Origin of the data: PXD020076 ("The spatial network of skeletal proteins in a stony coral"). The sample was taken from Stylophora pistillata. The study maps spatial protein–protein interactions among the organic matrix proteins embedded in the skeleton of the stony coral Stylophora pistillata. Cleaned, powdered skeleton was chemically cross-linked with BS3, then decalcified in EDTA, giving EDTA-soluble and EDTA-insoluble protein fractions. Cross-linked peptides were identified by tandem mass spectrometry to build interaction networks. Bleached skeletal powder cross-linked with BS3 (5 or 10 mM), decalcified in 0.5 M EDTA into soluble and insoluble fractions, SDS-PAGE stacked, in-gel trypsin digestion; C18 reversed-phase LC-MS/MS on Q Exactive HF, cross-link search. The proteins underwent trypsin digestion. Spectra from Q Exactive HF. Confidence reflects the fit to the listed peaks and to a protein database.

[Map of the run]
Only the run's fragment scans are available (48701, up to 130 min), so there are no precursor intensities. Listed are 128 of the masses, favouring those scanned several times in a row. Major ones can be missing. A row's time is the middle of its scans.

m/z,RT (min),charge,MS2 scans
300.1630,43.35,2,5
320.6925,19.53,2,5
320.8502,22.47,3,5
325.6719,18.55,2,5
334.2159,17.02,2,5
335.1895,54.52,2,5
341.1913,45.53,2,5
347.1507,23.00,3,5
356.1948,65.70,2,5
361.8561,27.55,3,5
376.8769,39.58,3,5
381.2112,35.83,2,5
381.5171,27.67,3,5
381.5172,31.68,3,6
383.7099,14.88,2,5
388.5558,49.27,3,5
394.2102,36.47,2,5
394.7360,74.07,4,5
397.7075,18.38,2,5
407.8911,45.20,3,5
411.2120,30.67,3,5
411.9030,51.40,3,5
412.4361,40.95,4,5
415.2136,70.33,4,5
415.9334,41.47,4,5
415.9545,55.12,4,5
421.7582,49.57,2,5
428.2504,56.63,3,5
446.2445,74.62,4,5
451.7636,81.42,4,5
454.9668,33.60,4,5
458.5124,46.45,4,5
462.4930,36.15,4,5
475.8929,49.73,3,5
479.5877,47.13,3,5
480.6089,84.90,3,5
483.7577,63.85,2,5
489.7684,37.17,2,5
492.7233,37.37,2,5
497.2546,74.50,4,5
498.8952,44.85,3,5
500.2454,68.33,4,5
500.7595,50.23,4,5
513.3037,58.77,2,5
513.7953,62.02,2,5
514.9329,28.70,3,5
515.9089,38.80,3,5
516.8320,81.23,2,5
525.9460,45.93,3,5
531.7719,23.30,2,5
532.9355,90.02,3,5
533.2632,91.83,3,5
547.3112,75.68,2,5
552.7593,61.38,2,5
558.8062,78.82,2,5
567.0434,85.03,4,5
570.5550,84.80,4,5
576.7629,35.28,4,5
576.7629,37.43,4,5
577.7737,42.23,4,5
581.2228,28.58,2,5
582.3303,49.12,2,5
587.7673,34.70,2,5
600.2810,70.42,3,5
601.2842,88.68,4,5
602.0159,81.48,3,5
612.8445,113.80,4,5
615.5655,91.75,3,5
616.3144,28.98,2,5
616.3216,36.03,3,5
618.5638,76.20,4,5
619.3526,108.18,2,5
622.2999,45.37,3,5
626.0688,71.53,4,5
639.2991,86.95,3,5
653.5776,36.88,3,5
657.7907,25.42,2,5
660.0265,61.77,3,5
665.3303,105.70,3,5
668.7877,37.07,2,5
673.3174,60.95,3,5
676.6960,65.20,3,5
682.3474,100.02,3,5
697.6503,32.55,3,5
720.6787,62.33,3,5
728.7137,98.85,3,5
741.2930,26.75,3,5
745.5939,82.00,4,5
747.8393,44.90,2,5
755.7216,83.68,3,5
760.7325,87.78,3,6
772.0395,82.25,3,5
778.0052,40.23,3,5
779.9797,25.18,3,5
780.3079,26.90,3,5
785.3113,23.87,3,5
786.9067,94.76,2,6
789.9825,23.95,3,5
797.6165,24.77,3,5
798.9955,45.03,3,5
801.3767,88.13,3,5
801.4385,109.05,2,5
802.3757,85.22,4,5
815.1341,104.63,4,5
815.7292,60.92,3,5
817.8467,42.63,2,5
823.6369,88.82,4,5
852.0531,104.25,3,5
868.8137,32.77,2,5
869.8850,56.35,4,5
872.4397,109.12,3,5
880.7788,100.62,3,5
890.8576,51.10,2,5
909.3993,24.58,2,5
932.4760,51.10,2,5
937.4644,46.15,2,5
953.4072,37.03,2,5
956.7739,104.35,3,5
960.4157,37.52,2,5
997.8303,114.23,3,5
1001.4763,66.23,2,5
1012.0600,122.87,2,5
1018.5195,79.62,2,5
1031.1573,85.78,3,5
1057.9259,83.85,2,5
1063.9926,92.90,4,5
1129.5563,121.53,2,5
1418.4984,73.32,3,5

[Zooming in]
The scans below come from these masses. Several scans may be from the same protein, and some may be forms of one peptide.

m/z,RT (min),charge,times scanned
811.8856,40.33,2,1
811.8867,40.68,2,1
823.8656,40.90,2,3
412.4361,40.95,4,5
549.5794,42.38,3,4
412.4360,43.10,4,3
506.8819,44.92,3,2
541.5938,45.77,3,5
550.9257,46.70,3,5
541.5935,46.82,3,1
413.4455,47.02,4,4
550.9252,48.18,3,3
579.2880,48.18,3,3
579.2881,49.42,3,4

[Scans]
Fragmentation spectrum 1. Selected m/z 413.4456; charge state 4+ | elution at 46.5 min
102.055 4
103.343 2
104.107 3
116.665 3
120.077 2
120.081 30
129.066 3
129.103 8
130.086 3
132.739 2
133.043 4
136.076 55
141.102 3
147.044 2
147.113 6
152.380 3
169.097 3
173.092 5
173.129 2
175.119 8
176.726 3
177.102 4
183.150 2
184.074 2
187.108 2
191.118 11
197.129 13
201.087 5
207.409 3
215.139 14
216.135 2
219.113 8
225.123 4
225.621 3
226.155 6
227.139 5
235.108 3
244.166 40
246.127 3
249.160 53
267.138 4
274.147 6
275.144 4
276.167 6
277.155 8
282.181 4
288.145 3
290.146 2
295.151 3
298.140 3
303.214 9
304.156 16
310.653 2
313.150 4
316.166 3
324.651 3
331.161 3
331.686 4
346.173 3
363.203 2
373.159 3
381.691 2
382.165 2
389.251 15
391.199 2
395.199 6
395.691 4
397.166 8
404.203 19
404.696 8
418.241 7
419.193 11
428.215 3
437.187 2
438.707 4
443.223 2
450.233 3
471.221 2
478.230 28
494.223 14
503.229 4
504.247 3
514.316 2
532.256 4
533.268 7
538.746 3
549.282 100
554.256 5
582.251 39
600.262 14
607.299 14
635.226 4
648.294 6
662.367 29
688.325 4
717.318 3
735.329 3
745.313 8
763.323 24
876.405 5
Explained peaks: 147.113 (y1 +K) | 303.214 (y2 +R) | 418.241 (y3 +D) | 533.268 (y4 +D) | 267.138 (y4^2+) | 648.294 (y5 +D) | 324.651 (y5^2+) | 763.323 (y6 +S[Formyl]) | 382.165 (y6^2+) | 876.405 (y7 +I) | 438.707 (y7^2+) | 503.229 (y8^2+ +E) | 538.746 (y9^2+ +A) | 216.135 (b2 +SK) | 331.161 (b3 +D) | 478.230 (b4 +F) | 288.145 (b5^2+ +P) | 129.103 (y1-H2O) | 130.086 (y1-NH3) | 745.313 (y6-H2O) | 373.159 (y6-H2O^2+) | 494.223 (y8-H2O^2+) | 313.150 (b3-H2O) | 450.233 (a4) | 298.140 (internal PAE) | 316.166 (internal FPA) | 391.199 (internal KDF) | 102.055 (imm(E)) | 120.081 (imm(F))
Top candidate: SKDFPAEIS[Formyl]DDDRK - probable, 90%
From: Uncharacterized protein (AWC38_SpisGene4534, A0A2B4SQ90)

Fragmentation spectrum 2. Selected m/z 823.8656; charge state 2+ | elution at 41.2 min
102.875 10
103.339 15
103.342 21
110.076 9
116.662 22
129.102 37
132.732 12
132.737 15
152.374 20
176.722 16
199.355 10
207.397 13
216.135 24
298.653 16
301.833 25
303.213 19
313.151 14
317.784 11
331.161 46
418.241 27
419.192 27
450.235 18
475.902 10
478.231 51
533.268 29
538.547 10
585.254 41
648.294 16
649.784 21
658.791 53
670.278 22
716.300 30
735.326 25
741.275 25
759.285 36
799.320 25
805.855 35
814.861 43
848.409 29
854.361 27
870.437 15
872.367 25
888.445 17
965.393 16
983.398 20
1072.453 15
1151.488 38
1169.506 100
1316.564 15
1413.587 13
Against scan 1, the neutral mass is about 4.04 Da lighter. Recurring here: that scan's b2, b3, b4, y2, y3, y4 and y5.
Explained peaks: 303.213 (y2 +RK) | 418.241 (y3 +D) | 533.268 (y4 +D) | 648.294 (y5 +D) | 735.326 (y6 +S) | 848.409 (y7 +I) | 1072.453 (y9 +AE[Cation:Al]) | 1169.506 (y10 +P) | 585.254 (y10^2+) | 1316.564 (y11 +F) | 658.791 (y11^2+) | 716.300 (y12^2+ +D) | 216.135 (b2 +SK) | 331.161 (b3 +D) | 478.231 (b4 +F) | 799.320 (b7 +PAE[Cation:Al]) | 129.102 (y1-H2O) | 983.398 (y8-H2O) | 1151.488 (y10-H2O) | 649.784 (y11-H2O^2+) | 1413.587 (y12-H2O) | 313.151 (b3-H2O) | 450.235 (a4) | 814.861 (precursor-H2O^2+)
Top candidate: SKDFPAEISDDDRK plus an aluminium ion in place of three protons (+23.958 Da), site not determined - probable, 90%
From: Uncharacterized protein (AWC38_SpisGene4534, A0A2B4SQ90)

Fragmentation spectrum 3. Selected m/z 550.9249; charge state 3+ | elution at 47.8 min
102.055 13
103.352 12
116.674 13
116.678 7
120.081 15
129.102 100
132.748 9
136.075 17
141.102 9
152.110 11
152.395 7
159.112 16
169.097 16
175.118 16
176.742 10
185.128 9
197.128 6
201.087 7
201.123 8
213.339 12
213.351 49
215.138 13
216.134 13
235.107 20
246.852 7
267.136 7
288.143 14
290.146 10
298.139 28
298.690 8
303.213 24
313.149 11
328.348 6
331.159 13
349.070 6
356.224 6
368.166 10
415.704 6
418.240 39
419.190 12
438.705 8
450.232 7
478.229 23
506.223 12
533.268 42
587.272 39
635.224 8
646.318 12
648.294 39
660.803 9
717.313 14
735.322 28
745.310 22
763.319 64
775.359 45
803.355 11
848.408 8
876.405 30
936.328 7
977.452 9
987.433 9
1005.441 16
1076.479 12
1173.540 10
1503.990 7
Same neutral mass as scan 1, in a different charge state. Recurring here: that scan's y2, y3, y4, y4^2+, y5, y6, y7 and y7^2+.
Explained peaks: 303.213 (y2 +RK) | 152.110 (y2^2+) | 418.240 (y3 +D) | 533.268 (y4 +D) | 267.136 (y4^2+) | 648.294 (y5 +D) | 763.319 (y6 +S[Formyl]) | 876.405 (y7 +I) | 438.705 (y7^2+) | 1005.441 (y8 +E) | 1076.479 (y9 +A) | 1173.540 (y10 +P) | 587.272 (y10^2+) | 660.803 (y11^2+ +F) | 216.134 (b2 +SK) | 331.159 (b3 +D) | 478.229 (b4 +F) | 288.143 (b5^2+ +P) | 646.318 (b6 +A) | 775.359 (b7 +E) | 129.102 (y1-H2O) | 745.310 (y6-H2O) | 987.433 (y8-H2O) | 313.149 (b3-H2O) | 450.232 (a4) | 141.102 (internal PA-CO) | 169.097 (internal PA) | 201.087 (internal AE) | 298.139 (internal PAE) | 102.055 (imm(E)) | 120.081 (imm(F))
Top candidate: SKDFPAEIS[Formyl]DDDRK - probable, 85%; else none of these - outside chance, 15%
From: Uncharacterized protein (AWC38_SpisGene4534, A0A2B4SQ90)

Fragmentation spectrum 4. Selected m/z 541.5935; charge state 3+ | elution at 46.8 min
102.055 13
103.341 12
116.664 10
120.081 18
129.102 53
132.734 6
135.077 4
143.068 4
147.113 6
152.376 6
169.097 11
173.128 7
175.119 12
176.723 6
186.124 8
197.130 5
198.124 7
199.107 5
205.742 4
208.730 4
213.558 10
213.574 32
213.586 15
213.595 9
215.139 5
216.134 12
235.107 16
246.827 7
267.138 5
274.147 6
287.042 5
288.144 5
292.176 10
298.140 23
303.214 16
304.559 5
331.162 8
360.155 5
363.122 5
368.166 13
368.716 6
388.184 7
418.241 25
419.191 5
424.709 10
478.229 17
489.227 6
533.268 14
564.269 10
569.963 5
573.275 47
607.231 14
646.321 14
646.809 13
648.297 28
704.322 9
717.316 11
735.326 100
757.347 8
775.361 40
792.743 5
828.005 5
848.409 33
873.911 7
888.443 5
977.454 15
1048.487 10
Against scan 2, the neutral mass is about 23.96 Da lighter. Shared peaks include that scan's b3, b4, y2, y3, y4, y5, y6 and y7. Moved by the same mass, divided by the ion's charge: scan 2's b7 to 775.361, y9 to 1048.487, y10^2+ to 573.275, y11^2+ to 646.809, y12^2+ to 704.322.
Explained peaks: 147.113 (y1 +K) | 303.214 (y2 +R) | 418.241 (y3 +D) | 533.268 (y4 +D) | 267.138 (y4^2+) | 648.297 (y5 +D) | 735.326 (y6 +S) | 368.166 (y6^2+) | 848.409 (y7 +I) | 424.709 (y7^2+) | 977.454 (y8 +E) | 489.227 (y8^2+) | 1048.487 (y9 +A) | 573.275 (y10^2+ +P) | 646.809 (y11^2+ +F) | 704.322 (y12^2+ +D) | 216.134 (b2 +SK) | 331.162 (b3 +D) | 478.229 (b4 +F) | 288.144 (b5^2+ +P) | 646.321 (b6 +A) | 775.361 (b7 +E) | 388.184 (b7^2+) | 888.443 (b8 +I) | 129.102 (y1-H2O) | 717.316 (y6-H2O) | 564.269 (y10-H2O^2+) | 198.124 (b2-H2O) | 199.107 (b2-NH3) | 757.347 (b7-H2O) | 169.097 (internal PA) | 298.140 (internal PAE) | 360.155 (internal DFP) | 102.055 (imm(E)) | 120.081 (imm(F))
Top candidate: SKDFPAEISDDDRK - secure, 99%
From: Uncharacterized protein (AWC38_SpisGene4534, A0A2B4SQ90)

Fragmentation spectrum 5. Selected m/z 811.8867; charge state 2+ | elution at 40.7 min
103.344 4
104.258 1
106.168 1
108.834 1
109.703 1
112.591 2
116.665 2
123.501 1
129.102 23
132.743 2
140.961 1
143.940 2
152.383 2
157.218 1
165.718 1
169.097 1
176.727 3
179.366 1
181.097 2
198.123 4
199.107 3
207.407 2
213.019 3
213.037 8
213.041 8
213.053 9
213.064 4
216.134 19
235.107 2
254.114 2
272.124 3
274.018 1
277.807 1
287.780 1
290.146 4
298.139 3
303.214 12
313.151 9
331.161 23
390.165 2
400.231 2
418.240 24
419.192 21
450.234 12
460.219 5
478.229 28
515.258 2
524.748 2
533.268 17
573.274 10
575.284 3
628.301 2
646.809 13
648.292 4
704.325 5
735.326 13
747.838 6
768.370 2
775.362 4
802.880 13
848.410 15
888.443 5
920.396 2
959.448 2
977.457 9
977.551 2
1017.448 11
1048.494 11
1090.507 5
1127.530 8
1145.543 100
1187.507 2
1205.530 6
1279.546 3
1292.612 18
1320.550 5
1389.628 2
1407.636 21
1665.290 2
Same neutral mass as scan 4, at another charge, but 6 min earlier. Shared peaks include scan 4's y5, y6, y7, y8, y9, y10^2+, y11^2+ and y12^2+.
Explained peaks: 303.214 (y2 +RK) | 418.240 (y3 +D) | 533.268 (y4 +D) | 648.292 (y5 +D) | 735.326 (y6 +S) | 848.410 (y7 +I) | 977.457 (y8 +E) | 1048.494 (y9 +A) | 524.748 (y9^2+) | 1145.543 (y10 +P) | 573.274 (y10^2+) | 1292.612 (y11 +F) | 646.809 (y11^2+) | 1407.636 (y12 +D) | 704.325 (y12^2+) | 768.370 (y13^2+ +K) | 216.134 (b2 +SK) | 331.161 (b3 +D) | 478.229 (b4 +F) | 575.284 (b5 +P) | 775.362 (b7 +AE) | 888.443 (b8 +I) | 1090.507 (b10 +SD) | 1205.530 (b11 +D) | 1320.550 (b12 +D) | 129.102 (y1-H2O) | 400.231 (y3-H2O) | 515.258 (y4-H2O) | 959.448 (y8-H2O) | 1127.530 (y10-H2O) | 1389.628 (y12-H2O) | 198.123 (b2-H2O) | 199.107 (b2-NH3) | 313.151 (b3-H2O) | 460.219 (b4-H2O) | 450.234 (a4) | 802.880 (precursor-H2O^2+) | 169.097 (internal PA) | 298.139 (internal PAE)
Top candidate: SKDFPAEISDDDRK - secure, 99%
From: Uncharacterized protein (AWC38_SpisGene4534, A0A2B4SQ90)

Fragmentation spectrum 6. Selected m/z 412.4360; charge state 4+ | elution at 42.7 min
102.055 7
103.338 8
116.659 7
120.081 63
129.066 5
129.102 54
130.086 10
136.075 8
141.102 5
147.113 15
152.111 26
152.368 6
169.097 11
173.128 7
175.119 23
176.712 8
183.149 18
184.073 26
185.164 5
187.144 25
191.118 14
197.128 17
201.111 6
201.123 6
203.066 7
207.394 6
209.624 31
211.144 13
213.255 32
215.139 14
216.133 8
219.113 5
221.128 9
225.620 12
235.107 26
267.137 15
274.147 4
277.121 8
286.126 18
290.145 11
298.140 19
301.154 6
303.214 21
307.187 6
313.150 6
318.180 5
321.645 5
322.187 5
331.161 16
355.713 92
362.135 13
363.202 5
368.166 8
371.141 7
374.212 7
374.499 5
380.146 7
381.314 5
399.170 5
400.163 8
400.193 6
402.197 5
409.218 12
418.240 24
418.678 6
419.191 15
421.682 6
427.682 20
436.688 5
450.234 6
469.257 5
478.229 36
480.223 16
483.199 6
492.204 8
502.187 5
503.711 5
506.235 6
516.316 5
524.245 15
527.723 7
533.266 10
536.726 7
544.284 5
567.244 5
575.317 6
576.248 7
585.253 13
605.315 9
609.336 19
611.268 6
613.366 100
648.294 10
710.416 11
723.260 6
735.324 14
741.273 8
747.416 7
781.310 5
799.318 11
The same neutral mass as scan 2, at another charge. The peaks in common include scan 2's b4, b7, y2, y3, y4, y5, y6 and y10^2+.
Explained peaks: 147.113 (y1 +K) | 303.214 (y2 +R) | 152.111 (y2^2+) | 418.240 (y3 +D) | 209.624 (y3^2+) | 533.266 (y4 +D) | 267.137 (y4^2+) | 648.294 (y5 +D) | 735.324 (y6 +S) | 368.166 (y6^2+) | 536.726 (y9^2+ +AE[Cation:Al]I) | 585.253 (y10^2+ +P) | 216.133 (b2 +SK) | 331.161 (b3 +D) | 478.229 (b4 +F) | 799.318 (b7 +PAE[Cation:Al]) | 400.163 (b7^2+) | 129.102 (y1-H2O) | 130.086 (y1-NH3) | 201.111 (y3-NH3^2+) | 492.204 (y8-H2O^2+) | 527.723 (y9-H2O^2+) | 576.248 (y10-H2O^2+) | 313.150 (b3-H2O) | 781.310 (b7-H2O) | 450.234 (a4) | 502.187 (internal DDDR) | 120.081 (imm(F))
Top candidate: SKDFPAEISDDDRK with an aluminium ion in place of three protons (+23.958 Da); the site is not settled - probable, 90%
From: Uncharacterized protein (AWC38_SpisGene4534, A0A2B4SQ90)

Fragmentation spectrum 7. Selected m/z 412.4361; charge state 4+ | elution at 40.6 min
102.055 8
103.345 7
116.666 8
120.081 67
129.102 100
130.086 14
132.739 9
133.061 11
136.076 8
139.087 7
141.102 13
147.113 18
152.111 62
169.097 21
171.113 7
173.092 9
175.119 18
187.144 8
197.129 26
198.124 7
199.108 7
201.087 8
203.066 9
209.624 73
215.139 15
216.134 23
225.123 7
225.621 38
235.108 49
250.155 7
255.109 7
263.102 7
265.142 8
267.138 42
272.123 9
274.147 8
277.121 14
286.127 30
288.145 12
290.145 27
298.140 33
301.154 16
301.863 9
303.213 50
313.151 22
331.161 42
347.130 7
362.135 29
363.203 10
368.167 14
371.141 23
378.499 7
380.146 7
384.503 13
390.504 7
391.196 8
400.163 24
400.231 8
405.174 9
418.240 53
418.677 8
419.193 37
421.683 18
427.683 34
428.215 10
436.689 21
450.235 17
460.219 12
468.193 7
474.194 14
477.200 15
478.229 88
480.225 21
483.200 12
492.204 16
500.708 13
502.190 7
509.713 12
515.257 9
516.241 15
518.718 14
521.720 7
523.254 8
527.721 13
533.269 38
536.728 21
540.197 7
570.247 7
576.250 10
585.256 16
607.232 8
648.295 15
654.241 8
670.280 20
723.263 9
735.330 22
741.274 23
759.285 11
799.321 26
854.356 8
Same precursor as scan 6, but 2 min earlier. Recurring here: that scan's y3^2+, y4, y4^2+, y5, y6, y6^2+, y9^2+ and y10^2+.
Explained peaks: 147.113 (y1 +K) | 303.213 (y2 +R) | 152.111 (y2^2+) | 418.240 (y3 +D) | 209.624 (y3^2+) | 533.269 (y4 +D) | 267.138 (y4^2+) | 648.295 (y5 +D) | 735.330 (y6 +S) | 368.167 (y6^2+) | 536.728 (y9^2+ +AE[Cation:Al]I) | 585.256 (y10^2+ +P) | 390.504 (y10^3+) | 216.134 (b2 +SK) | 331.161 (b3 +D) | 478.229 (b4 +F) | 288.145 (b5^2+ +P) | 799.321 (b7 +AE[Cation:Al]) | 400.163 (b7^2+) | 129.102 (y1-H2O) | 130.086 (y1-NH3) | 400.231 (y3-H2O) | 515.257 (y4-H2O) | 516.241 (y4-NH3) | 492.204 (y8-H2O^2+) | 527.721 (y9-H2O^2+) | 576.250 (y10-H2O^2+) | 198.124 (b2-H2O) | 199.108 (b2-NH3) | 313.151 (b3-H2O) | 460.219 (b4-H2O) | 450.235 (a4) | 141.102 (internal PA-CO) | 169.097 (internal PA) | 203.066 (internal SD) | 235.108 (internal DF-CO) | 263.102 (internal DF) | 391.196 (internal KDF) | 502.190 (internal DDDR) | 120.081 (imm(F))
Top candidate: SKDFPAEISDDDRK with an aluminium ion in place of three protons (+23.958 Da) (unlocalised) - probable, 90%
From: Uncharacterized protein (AWC38_SpisGene4534, A0A2B4SQ90)

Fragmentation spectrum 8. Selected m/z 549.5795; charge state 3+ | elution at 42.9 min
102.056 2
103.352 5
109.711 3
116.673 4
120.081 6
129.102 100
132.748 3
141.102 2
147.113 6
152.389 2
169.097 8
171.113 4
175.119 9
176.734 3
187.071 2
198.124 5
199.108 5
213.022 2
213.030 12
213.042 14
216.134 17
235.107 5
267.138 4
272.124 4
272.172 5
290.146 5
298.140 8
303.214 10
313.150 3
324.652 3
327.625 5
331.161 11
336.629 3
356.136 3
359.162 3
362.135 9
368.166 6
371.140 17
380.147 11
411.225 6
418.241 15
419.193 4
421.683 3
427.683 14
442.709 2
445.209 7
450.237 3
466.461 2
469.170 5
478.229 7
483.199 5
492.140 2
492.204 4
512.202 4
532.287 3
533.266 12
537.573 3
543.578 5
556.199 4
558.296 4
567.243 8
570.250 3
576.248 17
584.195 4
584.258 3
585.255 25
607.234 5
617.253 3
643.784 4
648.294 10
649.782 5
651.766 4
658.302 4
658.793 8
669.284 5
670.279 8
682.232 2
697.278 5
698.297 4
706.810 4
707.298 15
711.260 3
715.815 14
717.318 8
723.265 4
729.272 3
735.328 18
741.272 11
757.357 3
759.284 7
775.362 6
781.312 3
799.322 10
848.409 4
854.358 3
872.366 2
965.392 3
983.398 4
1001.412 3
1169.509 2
Same neutral mass as scan 2, in a different charge state, but 2 min later. The peaks in common include scan 2's y3, y4, y5, y6, y7, y10, y10^2+ and y11^2+.
Explained peaks: 147.113 (y1 +K) | 303.214 (y2 +R) | 418.241 (y3 +D) | 533.266 (y4 +D) | 267.138 (y4^2+) | 648.294 (y5 +D) | 324.652 (y5^2+) | 735.328 (y6 +S) | 368.166 (y6^2+) | 848.409 (y7 +I) | 1001.412 (y8 +E[Cation:Al]) | 1169.509 (y10 +PA) | 585.255 (y10^2+) | 658.793 (y11^2+ +F) | 216.134 (b2 +SK) | 331.161 (b3 +D) | 478.229 (b4 +F) | 799.322 (b7 +PAE[Cation:Al]) | 129.102 (y1-H2O) | 717.318 (y6-H2O) | 359.162 (y6-H2O^2+) | 983.398 (y8-H2O) | 492.204 (y8-H2O^2+) | 576.248 (y10-H2O^2+) | 649.782 (y11-H2O^2+) | 707.298 (y12-H2O^2+) | 198.124 (b2-H2O) | 199.108 (b2-NH3) | 313.150 (b3-H2O) | 781.312 (b7-H2O) | 450.237 (a4) | 543.578 (precursor-H2O^3+) | 469.170 (internal FPAE[Cation:Al]) | 120.081 (imm(F))
Top candidate: SKDFPAEISDDDRK plus an aluminium ion in place of three protons (+23.958 Da), site not determined - probable, 90%
From: Uncharacterized protein (AWC38_SpisGene4534, A0A2B4SQ90)

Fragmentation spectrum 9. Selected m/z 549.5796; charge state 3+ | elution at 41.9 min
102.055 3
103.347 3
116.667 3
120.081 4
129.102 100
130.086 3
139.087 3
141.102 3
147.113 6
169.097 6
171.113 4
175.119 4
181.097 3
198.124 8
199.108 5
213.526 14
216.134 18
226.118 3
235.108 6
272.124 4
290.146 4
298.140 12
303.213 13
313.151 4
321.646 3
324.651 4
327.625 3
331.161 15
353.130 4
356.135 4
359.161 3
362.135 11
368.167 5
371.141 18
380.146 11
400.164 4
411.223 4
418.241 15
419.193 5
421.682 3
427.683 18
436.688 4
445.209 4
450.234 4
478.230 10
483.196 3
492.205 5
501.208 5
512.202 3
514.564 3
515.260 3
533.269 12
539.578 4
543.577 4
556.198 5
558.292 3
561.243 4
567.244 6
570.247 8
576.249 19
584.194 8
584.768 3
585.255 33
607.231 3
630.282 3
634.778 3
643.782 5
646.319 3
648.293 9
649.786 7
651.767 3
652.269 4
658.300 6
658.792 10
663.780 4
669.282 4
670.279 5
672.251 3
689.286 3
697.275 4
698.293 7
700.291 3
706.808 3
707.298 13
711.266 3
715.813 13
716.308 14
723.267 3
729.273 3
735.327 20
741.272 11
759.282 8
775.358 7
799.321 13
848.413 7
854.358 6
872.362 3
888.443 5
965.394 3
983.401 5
Same precursor as scan 8. A modification may sit on another residue here, which would move the fragments between the two sites. Shared peaks include scan 8's b3, b4, y1, y2, y3, y4, y10^2+ and y11^2+.
Explained peaks: 147.113 (y1 +K) | 303.213 (y2 +R) | 418.241 (y3 +D) | 533.269 (y4 +D) | 672.251 (y5 +D[Cation:Al]) | 759.282 (y6 +S) | 380.146 (y6^2+) | 872.362 (y7 +I) | 436.688 (y7^2+) | 501.208 (y8^2+ +E) | 585.255 (y10^2+ +PA) | 658.792 (y11^2+ +F) | 716.308 (y12^2+ +D) | 216.134 (b2 +SK) | 331.161 (b3 +D) | 478.230 (b4 +F) | 646.319 (b6 +PA) | 775.358 (b7 +E) | 888.443 (b8 +I) | 129.102 (y1-H2O) | 130.086 (y1-NH3) | 515.260 (y4-H2O) | 327.625 (y5-H2O^2+) | 741.272 (y6-H2O) | 371.141 (y6-H2O^2+) | 854.358 (y7-H2O) | 427.683 (y7-H2O^2+) | 983.401 (y8-H2O) | 492.205 (y8-H2O^2+) | 576.249 (y10-H2O^2+) | 649.786 (y11-H2O^2+) | 707.298 (y12-H2O^2+) | 198.124 (b2-H2O) | 199.108 (b2-NH3) | 313.151 (b3-H2O) | 450.234 (a4) | 543.577 (precursor-H2O^3+) | 141.102 (internal PA-CO) | 169.097 (internal PA) | 298.140 (internal PAE) | 411.223 (internal PAEI) | 445.209 (internal FPAE) | 102.055 (imm(E)) | 120.081 (imm(F))
Top candidate: SKDFPAEISDDDRK and an aluminium ion in place of three protons (+23.958 Da), position not fixed by the fragments - probable, 90%
From: Uncharacterized protein (AWC38_SpisGene4534, A0A2B4SQ90)

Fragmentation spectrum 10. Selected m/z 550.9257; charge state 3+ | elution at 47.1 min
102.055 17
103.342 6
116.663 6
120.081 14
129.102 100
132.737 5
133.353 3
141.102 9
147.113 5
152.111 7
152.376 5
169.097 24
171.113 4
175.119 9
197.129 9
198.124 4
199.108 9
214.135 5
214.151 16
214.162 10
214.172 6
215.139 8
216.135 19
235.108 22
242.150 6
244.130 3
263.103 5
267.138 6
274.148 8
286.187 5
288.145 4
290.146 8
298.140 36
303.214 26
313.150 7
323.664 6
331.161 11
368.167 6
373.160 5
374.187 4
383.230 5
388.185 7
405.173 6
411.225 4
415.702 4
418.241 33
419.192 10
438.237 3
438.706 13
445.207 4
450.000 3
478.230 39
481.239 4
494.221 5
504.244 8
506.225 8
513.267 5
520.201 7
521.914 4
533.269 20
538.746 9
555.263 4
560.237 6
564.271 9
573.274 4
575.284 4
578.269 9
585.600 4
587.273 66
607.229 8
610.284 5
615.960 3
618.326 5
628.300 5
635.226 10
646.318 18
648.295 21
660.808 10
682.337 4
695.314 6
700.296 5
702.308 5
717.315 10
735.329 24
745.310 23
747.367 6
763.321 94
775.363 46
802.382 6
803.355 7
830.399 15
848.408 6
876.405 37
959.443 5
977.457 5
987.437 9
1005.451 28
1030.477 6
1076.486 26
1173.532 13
Same neutral mass as scan 1, in a different charge state. Recurring here: that scan's y3, y4, y4^2+, y5, y6, y7, y7^2+ and y9^2+.
Explained peaks: 147.113 (y1 +K) | 303.214 (y2 +R) | 152.111 (y2^2+) | 418.241 (y3 +D) | 533.269 (y4 +D) | 267.138 (y4^2+) | 648.295 (y5 +D) | 763.321 (y6 +S[Formyl]) | 876.405 (y7 +I) | 438.706 (y7^2+) | 1005.451 (y8 +E) | 1076.486 (y9 +A) | 538.746 (y9^2+) | 1173.532 (y10 +P) | 587.273 (y10^2+) | 660.808 (y11^2+ +F) | 521.914 (y13^3+ +KD) | 216.135 (b2 +SK) | 331.161 (b3 +D) | 478.230 (b4 +F) | 575.284 (b5 +P) | 288.145 (b5^2+) | 646.318 (b6 +A) | 323.664 (b6^2+) | 775.363 (b7 +E) | 388.185 (b7^2+) | 129.102 (y1-H2O) | 286.187 (y2-NH3) | 745.310 (y6-H2O) | 373.160 (y6-H2O^2+) | 987.437 (y8-H2O) | 494.221 (y8-H2O^2+) | 578.269 (y10-H2O^2+) | 198.124 (b2-H2O) | 199.108 (b2-NH3) | 313.150 (b3-H2O) | 618.326 (a6) | 747.367 (a7) | 141.102 (internal PA-CO) | 169.097 (internal PA) | 235.108 (internal DF-CO) | 244.130 (internal KD) | 263.103 (internal DF) | 298.140 (internal PAE) | 411.225 (internal PAEI) | 445.207 (internal FPAE) | 102.055 (imm(E)) | 120.081 (imm(F))
Top candidate: SKDFPAEIS[Formyl]DDDRK - favoured, 80%; else none of these - outside chance, 20%
From: Uncharacterized protein (AWC38_SpisGene4534, A0A2B4SQ90), if the peptide is right

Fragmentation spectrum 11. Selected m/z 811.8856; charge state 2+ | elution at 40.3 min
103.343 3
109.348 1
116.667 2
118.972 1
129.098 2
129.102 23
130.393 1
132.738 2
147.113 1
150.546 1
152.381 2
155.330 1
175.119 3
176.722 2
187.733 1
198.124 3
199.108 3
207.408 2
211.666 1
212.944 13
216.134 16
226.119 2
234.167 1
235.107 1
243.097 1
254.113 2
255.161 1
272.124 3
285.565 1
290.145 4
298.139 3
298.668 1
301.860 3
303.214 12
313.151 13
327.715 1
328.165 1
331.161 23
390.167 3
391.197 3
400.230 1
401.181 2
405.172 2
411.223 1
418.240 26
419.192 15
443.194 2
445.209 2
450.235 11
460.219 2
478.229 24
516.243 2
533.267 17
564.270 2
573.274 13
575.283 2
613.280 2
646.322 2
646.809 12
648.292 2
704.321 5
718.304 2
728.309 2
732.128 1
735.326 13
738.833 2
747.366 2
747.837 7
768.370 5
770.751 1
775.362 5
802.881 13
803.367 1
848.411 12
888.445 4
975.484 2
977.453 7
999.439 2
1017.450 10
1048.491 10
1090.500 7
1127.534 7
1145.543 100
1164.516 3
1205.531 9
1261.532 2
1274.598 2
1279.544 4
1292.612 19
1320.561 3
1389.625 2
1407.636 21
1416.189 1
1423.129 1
The same neutral mass as scan 4, at another charge, but 6 min earlier. The peaks in common include that scan's y5, y6, y7, y8, y9, y10^2+, y11^2+ and y12^2+.
Explained peaks: 147.113 (y1 +K) | 303.214 (y2 +R) | 418.240 (y3 +D) | 533.267 (y4 +D) | 648.292 (y5 +D) | 735.326 (y6 +S) | 848.411 (y7 +I) | 977.453 (y8 +E) | 1048.491 (y9 +A) | 1145.543 (y10 +P) | 573.274 (y10^2+) | 1292.612 (y11 +F) | 646.809 (y11^2+) | 1407.636 (y12 +D) | 704.321 (y12^2+) | 768.370 (y13^2+ +K) | 216.134 (b2 +SK) | 331.161 (b3 +D) | 478.229 (b4 +F) | 575.283 (b5 +P) | 646.322 (b6 +A) | 775.362 (b7 +E) | 888.445 (b8 +I) | 975.484 (b9 +S) | 1090.500 (b10 +D) | 1205.531 (b11 +D) | 1320.561 (b12 +D) | 738.833 (b13^2+ +R) | 129.102 (y1-H2O) | 400.230 (y3-H2O) | 516.243 (y4-NH3) | 718.304 (y6-NH3) | 1127.534 (y10-H2O) | 564.270 (y10-H2O^2+) | 1274.598 (y11-H2O) | 1389.625 (y12-H2O) | 198.124 (b2-H2O) | 199.108 (b2-NH3) | 313.151 (b3-H2O) | 460.219 (b4-H2O) | 450.235 (a4) | 747.366 (a7) | 802.881 (precursor-H2O^2+) | 803.367 (precursor-NH3^2+) | 298.139 (internal PAE) | 391.197 (internal KDF) | 411.223 (internal PAEI) | 445.209 (internal FPAE) | 613.280 (internal PAEISD)
Top candidate: SKDFPAEISDDDRK - secure, 99%
From: Uncharacterized protein (AWC38_SpisGene4534, A0A2B4SQ90)

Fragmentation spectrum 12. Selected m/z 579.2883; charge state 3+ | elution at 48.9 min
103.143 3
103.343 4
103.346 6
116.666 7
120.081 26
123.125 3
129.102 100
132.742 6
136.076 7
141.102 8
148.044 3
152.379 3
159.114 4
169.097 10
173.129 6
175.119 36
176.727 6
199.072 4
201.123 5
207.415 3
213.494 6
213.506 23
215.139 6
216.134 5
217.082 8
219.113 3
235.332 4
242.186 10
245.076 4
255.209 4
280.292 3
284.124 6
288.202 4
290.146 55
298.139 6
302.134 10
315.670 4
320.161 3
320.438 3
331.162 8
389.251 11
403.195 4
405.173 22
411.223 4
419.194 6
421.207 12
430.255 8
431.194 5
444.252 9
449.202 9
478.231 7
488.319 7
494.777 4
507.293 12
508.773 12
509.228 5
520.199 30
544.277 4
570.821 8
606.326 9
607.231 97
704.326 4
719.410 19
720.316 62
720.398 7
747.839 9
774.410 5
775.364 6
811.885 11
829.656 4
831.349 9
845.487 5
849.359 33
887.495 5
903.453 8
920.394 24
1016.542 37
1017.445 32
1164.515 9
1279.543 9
Explained peaks: 175.119 (y1 +R) | 290.146 (y2 +D) | 405.173 (y3 +D) | 520.199 (y4 +D) | 607.231 (y5 +S) | 720.316 (y6 +I) | 849.359 (y7 +E) | 920.394 (y8 +A) | 1017.445 (y9 +P) | 509.228 (y9^2+) | 1164.515 (y10 +F) | 1279.543 (y11 +D) | 704.326 (y12^2+ +K) | 747.839 (y13^2+ +S) | 811.885 (y14^2+ +K) | 242.186 (b2 +IK) | 719.410 (b6) | 887.495 (b8 +PA) | 444.252 (b8^2+) | 1016.542 (b9 +E) | 508.773 (b9^2+) | 831.349 (y7-H2O) | 141.102 (internal PA-CO) | 169.097 (internal PA) | 173.129 (internal IS-CO) | 201.123 (internal IS) | 216.134 (internal KS) | 298.139 (internal PAE) | 331.162 (internal SKD) | 411.223 (internal PAEI) | 431.194 (internal DFPA) | 478.231 (internal SKDF) | 120.081 (imm(F))
Top candidate: IKSKDFPAEISDDDR - secure, 99%
From: Uncharacterized protein (AWC38_SpisGene4534, A0A2B4SQ90)

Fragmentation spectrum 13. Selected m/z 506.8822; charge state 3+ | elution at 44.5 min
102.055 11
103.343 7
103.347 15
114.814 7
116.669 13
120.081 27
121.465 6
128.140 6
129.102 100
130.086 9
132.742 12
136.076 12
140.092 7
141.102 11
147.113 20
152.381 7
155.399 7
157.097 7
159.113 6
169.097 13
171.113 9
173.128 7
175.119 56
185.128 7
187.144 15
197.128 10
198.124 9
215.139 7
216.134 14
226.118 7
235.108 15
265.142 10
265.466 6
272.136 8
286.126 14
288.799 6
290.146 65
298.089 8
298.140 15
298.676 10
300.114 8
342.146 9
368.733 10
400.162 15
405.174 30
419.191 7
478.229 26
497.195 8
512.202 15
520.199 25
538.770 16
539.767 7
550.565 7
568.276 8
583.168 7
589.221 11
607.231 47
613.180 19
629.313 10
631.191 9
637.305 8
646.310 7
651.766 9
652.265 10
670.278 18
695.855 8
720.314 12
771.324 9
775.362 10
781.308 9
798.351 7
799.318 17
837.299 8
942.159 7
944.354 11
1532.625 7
Compared with scan 6, the neutral mass is about 128.09 Da lighter. Recurring here: that scan's b2, b4, b7 and b7^2+. Shifted by that mass: that scan's y2 to 175.119 (y1 here), y3 to 290.146 (y2 here), y4 to 405.174 (y3 here), y5 to 520.199 (y4 here), y6 to 607.231 (y5 here).
Explained peaks: 175.119 (y1 +R) | 290.146 (y2 +D) | 405.174 (y3 +D) | 520.199 (y4 +D) | 607.231 (y5 +S) | 720.314 (y6 +I) | 944.354 (y8 +AE[Cation:Al]) | 216.134 (b2 +SK) | 478.229 (b4 +DF) | 799.318 (b7 +PAE[Cation:Al]) | 400.162 (b7^2+) | 272.136 (y2-H2O) | 589.221 (y5-H2O) | 512.202 (y9-H2O^2+) | 198.124 (b2-H2O) | 781.308 (b7-H2O) | 771.324 (a7) | 120.081 (imm(F))
Top candidate: SKDFPAEISDDDR plus an aluminium ion in place of three protons (+23.958 Da), site not determined - probable, 90%
From: Uncharacterized protein (AWC38_SpisGene4534, A0A2B4SQ90)

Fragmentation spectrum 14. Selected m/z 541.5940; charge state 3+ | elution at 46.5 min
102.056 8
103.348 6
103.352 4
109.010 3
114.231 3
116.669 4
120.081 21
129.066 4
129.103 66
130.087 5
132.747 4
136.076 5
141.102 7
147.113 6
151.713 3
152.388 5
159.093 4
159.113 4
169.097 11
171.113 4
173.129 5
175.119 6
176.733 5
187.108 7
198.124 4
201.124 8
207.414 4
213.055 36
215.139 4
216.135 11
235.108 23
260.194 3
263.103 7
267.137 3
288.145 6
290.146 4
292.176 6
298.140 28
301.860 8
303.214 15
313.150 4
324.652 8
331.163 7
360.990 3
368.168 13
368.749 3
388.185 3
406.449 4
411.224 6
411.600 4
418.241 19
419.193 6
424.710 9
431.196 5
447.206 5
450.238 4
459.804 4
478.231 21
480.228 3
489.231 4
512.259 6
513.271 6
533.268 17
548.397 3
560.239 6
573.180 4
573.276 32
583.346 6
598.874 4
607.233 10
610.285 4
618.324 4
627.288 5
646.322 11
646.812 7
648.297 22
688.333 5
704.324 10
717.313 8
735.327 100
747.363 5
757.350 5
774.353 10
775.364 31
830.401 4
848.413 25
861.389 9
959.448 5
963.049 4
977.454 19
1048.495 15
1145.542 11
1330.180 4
Same neutral mass as scan 5, at another charge, but 6 min later. Recurring here: that scan's y6, y7, y8, y9, y10, y10^2+, y11^2+ and y12^2+.
Explained peaks: 147.113 (y1 +K) | 303.214 (y2 +R) | 418.241 (y3 +D) | 533.268 (y4 +D) | 267.137 (y4^2+) | 648.297 (y5 +D) | 324.652 (y5^2+) | 735.327 (y6 +S) | 368.168 (y6^2+) | 848.413 (y7 +I) | 424.710 (y7^2+) | 977.454 (y8 +E) | 489.231 (y8^2+) | 1048.495 (y9 +A) | 1145.542 (y10 +P) | 573.276 (y10^2+) | 646.812 (y11^2+ +F) | 704.324 (y12^2+ +D) | 216.135 (b2 +SK) | 331.163 (b3 +D) | 478.231 (b4 +F) | 288.145 (b5^2+ +P) | 646.322 (b6 +A) | 775.364 (b7 +E) | 388.185 (b7^2+) | 129.103 (y1-H2O) | 130.087 (y1-NH3) | 717.313 (y6-H2O) | 830.401 (y7-H2O) | 959.448 (y8-H2O) | 480.228 (y8-H2O^2+) | 198.124 (b2-H2O) | 313.150 (b3-H2O) | 757.350 (b7-H2O) | 450.238 (a4) | 618.324 (a6) | 141.102 (internal PA-CO) | 169.097 (internal PA) | 173.129 (internal IS-CO) | 201.124 (internal IS) | 235.108 (internal DF-CO) | 263.103 (internal DF) | 298.140 (internal PAE) | 411.224 (internal PAEI) | 431.196 (internal DFPA) | 102.056 (imm(E)) | 120.081 (imm(F))
Top candidate: SKDFPAEISDDDRK - secure, 99%
From: Uncharacterized protein (AWC38_SpisGene4534, A0A2B4SQ90)

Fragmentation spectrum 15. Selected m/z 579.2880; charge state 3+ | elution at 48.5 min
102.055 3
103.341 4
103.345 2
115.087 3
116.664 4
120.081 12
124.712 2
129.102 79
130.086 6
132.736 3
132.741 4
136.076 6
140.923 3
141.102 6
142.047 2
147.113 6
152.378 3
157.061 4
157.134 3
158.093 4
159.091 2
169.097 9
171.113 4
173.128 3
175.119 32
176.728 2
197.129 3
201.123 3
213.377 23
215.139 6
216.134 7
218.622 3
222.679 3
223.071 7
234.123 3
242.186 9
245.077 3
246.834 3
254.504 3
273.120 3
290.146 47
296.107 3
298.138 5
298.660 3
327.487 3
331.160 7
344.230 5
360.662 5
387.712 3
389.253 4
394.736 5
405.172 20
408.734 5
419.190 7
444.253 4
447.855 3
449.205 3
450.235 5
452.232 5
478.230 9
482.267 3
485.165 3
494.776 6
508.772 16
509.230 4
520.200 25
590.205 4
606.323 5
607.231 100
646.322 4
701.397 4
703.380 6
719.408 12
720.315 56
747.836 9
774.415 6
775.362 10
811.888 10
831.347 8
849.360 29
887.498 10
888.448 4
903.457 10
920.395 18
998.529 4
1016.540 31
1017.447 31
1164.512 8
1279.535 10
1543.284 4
The same precursor as scan 12 and at about the same time. Shared peaks include scan 12's y7, y8, y9, y9^2+, y10, y11, y13^2+ and y14^2+.
Explained peaks: 175.119 (y1 +R) | 290.146 (y2 +D) | 405.172 (y3 +D) | 520.200 (y4 +D) | 607.231 (y5 +S) | 720.315 (y6 +I) | 360.662 (y6^2+) | 849.360 (y7 +E) | 920.395 (y8 +A) | 1017.447 (y9 +P) | 509.230 (y9^2+) | 1164.512 (y10 +F) | 1279.535 (y11 +D) | 747.836 (y13^2+ +SK) | 811.888 (y14^2+ +K) | 242.186 (b2 +IK) | 719.408 (b6) | 408.734 (b7^2+ +P) | 887.498 (b8 +A) | 444.253 (b8^2+) | 1016.540 (b9 +E) | 508.772 (b9^2+) | 158.093 (y1-NH3) | 273.120 (y2-NH3) | 590.205 (y5-NH3) | 831.347 (y7-H2O) | 701.397 (b6-H2O) | 998.529 (b9-H2O) | 141.102 (internal PA-CO) | 169.097 (internal PA) | 173.128 (internal IS-CO) | 201.123 (internal IS) | 216.134 (internal KS) | 298.138 (internal PAE) | 331.160 (internal SKD) | 344.230 (internal KSK) | 478.230 (internal SKDF) | 102.055 (imm(E)) | 120.081 (imm(F))
Top candidate: IKSKDFPAEISDDDR - secure, 99%
From: Uncharacterized protein (AWC38_SpisGene4534, A0A2B4SQ90)

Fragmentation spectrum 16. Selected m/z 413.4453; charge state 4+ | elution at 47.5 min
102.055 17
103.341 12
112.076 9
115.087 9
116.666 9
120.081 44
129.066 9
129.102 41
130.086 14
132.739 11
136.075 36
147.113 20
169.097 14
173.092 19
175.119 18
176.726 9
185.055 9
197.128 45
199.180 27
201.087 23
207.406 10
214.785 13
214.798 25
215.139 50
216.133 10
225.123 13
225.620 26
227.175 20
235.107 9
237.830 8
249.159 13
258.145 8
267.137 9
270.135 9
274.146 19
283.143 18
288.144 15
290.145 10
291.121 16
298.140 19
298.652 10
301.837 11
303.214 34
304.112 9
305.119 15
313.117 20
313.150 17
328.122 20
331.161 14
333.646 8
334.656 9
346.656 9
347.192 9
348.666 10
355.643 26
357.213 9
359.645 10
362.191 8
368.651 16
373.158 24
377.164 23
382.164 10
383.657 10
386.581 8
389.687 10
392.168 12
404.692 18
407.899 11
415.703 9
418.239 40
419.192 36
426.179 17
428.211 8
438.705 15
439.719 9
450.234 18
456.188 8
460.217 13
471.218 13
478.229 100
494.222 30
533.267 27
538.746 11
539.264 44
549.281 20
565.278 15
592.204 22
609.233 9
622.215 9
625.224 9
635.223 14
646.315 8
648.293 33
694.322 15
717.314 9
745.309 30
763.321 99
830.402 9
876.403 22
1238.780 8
The same neutral mass as scan 3, at another charge and at about the same time. Recurring here: scan 3's y2, y3, y4, y4^2+, y5, y6, y7 and y7^2+.
Explained peaks: 147.113 (y1 +K) | 303.214 (y2 +R) | 418.239 (y3 +D) | 533.267 (y4 +D) | 267.137 (y4^2+) | 648.293 (y5 +D) | 763.321 (y6 +S[Formyl]) | 382.164 (y6^2+) | 876.403 (y7 +I) | 438.705 (y7^2+) | 538.746 (y9^2+ +AE) | 216.133 (b2 +SK) | 331.161 (b3 +D) | 478.229 (b4 +F) | 288.144 (b5^2+ +P) | 646.315 (b6 +A) | 129.102 (y1-H2O) | 130.086 (y1-NH3) | 745.309 (y6-H2O) | 373.158 (y6-H2O^2+) | 494.222 (y8-H2O^2+) | 313.150 (b3-H2O) | 460.217 (b4-H2O) | 450.234 (a4) | 298.140 (internal PAE) | 102.055 (imm(E)) | 120.081 (imm(F))
Top candidate: SKDFPAEIS[Formyl]DDDRK - probable, 90%
From: Uncharacterized protein (AWC38_SpisGene4534, A0A2B4SQ90)

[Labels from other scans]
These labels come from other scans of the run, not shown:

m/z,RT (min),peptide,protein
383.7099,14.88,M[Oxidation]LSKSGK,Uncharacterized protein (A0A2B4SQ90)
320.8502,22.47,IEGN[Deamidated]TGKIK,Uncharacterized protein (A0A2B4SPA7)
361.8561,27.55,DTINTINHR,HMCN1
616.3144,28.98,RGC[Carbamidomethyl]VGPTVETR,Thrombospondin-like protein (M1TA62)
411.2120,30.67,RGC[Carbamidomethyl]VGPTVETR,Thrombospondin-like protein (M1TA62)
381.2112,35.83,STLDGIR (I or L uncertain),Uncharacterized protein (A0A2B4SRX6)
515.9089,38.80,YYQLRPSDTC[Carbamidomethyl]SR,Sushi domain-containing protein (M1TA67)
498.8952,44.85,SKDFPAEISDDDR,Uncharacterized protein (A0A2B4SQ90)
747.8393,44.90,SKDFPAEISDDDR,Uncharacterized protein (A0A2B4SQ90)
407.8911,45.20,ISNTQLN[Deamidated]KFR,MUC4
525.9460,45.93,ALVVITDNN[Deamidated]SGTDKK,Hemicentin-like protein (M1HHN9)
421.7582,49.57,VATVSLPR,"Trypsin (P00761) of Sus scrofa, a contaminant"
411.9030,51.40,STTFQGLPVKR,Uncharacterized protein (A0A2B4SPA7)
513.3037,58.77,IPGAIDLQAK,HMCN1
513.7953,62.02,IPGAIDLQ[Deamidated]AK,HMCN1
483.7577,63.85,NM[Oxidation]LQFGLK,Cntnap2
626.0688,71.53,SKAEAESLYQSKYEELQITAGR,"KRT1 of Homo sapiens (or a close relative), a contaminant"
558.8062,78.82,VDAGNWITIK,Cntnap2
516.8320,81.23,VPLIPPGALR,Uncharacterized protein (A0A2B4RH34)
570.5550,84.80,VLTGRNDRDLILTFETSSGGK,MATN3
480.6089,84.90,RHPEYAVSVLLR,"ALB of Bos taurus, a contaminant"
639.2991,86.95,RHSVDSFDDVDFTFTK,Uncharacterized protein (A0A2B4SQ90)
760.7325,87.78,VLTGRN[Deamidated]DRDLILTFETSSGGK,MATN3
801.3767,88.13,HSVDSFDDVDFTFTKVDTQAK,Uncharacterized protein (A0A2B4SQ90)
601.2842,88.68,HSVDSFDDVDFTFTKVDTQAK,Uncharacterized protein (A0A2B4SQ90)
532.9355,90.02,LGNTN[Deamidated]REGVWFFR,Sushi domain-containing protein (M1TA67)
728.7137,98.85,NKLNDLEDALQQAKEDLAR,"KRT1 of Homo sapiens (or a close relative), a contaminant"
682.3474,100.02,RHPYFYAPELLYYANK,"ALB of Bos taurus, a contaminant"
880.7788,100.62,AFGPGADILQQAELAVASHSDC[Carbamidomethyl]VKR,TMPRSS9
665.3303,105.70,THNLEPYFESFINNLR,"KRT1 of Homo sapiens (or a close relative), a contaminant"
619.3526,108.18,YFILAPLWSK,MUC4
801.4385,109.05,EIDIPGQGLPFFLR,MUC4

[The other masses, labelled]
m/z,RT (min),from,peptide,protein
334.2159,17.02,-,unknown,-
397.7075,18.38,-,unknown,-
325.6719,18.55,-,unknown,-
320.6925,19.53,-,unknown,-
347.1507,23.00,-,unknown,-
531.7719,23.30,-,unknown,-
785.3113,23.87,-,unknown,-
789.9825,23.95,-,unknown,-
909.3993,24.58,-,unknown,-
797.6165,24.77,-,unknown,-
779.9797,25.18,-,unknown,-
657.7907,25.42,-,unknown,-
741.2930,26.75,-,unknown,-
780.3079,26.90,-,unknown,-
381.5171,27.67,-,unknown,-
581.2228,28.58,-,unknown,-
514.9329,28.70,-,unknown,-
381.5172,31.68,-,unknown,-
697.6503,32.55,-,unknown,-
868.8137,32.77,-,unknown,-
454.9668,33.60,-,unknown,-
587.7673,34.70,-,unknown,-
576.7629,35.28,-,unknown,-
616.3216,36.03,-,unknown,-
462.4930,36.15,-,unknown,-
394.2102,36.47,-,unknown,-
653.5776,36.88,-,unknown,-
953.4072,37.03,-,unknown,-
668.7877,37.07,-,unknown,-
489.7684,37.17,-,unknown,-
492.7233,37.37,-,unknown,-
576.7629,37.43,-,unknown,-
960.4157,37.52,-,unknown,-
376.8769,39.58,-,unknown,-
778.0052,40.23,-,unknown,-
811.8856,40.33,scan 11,SKDFPAEISDDDRK,Uncharacterized protein (A0A2B4SQ90)
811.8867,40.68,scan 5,SKDFPAEISDDDRK,Uncharacterized protein (A0A2B4SQ90)
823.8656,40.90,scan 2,SKDFPAEISDDDRK with an aluminium ion in place of three protons (+23.958 Da) (unlocalised),Uncharacterized protein (A0A2B4SQ90)
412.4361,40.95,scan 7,SKDFPAEISDDDRK with an aluminium ion in place of three protons (+23.958 Da); the site is not settled,Uncharacterized protein (A0A2B4SQ90)
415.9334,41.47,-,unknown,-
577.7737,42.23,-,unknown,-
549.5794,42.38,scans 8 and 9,"SKDFPAEISDDDRK and an aluminium ion in place of three protons (+23.958 Da), position not fixed by the fragments",Uncharacterized protein (A0A2B4SQ90)
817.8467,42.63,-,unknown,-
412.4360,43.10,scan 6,"SKDFPAEISDDDRK and an aluminium ion in place of three protons (+23.958 Da), position not fixed by the fragments",Uncharacterized protein (A0A2B4SQ90)
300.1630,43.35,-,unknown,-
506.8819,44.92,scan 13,"SKDFPAEISDDDR and an aluminium ion in place of three protons (+23.958 Da), position not fixed by the fragments",Uncharacterized protein (A0A2B4SQ90)
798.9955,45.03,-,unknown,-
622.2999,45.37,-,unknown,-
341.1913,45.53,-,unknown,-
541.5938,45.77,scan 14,SKDFPAEISDDDRK,Uncharacterized protein (A0A2B4SQ90)
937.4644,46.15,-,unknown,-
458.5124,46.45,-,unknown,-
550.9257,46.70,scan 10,SKDFPAEIS[Formyl]DDDRK (uncertain),"Uncharacterized protein (A0A2B4SQ90), if the peptide is right"
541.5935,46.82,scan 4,SKDFPAEISDDDRK,Uncharacterized protein (A0A2B4SQ90)
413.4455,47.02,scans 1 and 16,SKDFPAEIS[Formyl]DDDRK,Uncharacterized protein (A0A2B4SQ90)
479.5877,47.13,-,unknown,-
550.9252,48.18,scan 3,SKDFPAEIS[Formyl]DDDRK,Uncharacterized protein (A0A2B4SQ90)
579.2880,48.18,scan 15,IKSKDFPAEISDDDR,Uncharacterized protein (A0A2B4SQ90)
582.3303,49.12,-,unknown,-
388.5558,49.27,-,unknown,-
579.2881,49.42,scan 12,IKSKDFPAEISDDDR,Uncharacterized protein (A0A2B4SQ90)
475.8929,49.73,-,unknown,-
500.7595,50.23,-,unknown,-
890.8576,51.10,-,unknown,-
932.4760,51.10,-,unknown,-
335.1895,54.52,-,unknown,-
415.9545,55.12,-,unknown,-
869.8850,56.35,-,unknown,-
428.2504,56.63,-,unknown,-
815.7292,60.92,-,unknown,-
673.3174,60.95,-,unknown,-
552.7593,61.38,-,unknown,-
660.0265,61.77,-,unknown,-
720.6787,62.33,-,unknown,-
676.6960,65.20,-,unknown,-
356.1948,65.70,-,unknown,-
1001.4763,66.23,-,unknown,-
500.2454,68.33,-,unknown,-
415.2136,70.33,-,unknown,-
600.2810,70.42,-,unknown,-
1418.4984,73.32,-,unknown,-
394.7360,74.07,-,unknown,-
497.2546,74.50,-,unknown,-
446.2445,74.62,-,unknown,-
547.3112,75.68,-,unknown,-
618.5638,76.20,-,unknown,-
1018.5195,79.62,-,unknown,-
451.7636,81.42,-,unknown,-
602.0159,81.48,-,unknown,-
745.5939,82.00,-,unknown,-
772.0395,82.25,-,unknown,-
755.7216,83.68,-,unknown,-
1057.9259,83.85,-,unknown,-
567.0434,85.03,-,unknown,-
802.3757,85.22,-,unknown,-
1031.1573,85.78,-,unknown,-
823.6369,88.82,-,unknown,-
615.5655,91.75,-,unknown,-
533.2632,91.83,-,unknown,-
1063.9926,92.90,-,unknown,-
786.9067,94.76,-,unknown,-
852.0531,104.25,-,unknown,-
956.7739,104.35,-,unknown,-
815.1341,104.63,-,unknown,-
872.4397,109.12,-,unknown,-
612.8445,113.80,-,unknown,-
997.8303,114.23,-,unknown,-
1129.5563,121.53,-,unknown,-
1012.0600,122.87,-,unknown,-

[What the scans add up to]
- Scans 1, 2, 3, 4, 5, 6, 7, 8, 9, 11, 12, 13, 14, 15 and 16: 3 peptides of Uncharacterized protein (AWC38_SpisGene4534, A0A2B4SQ90). These scans cover residues 224-239 of its 363 residues. Scan 10 may belong here too.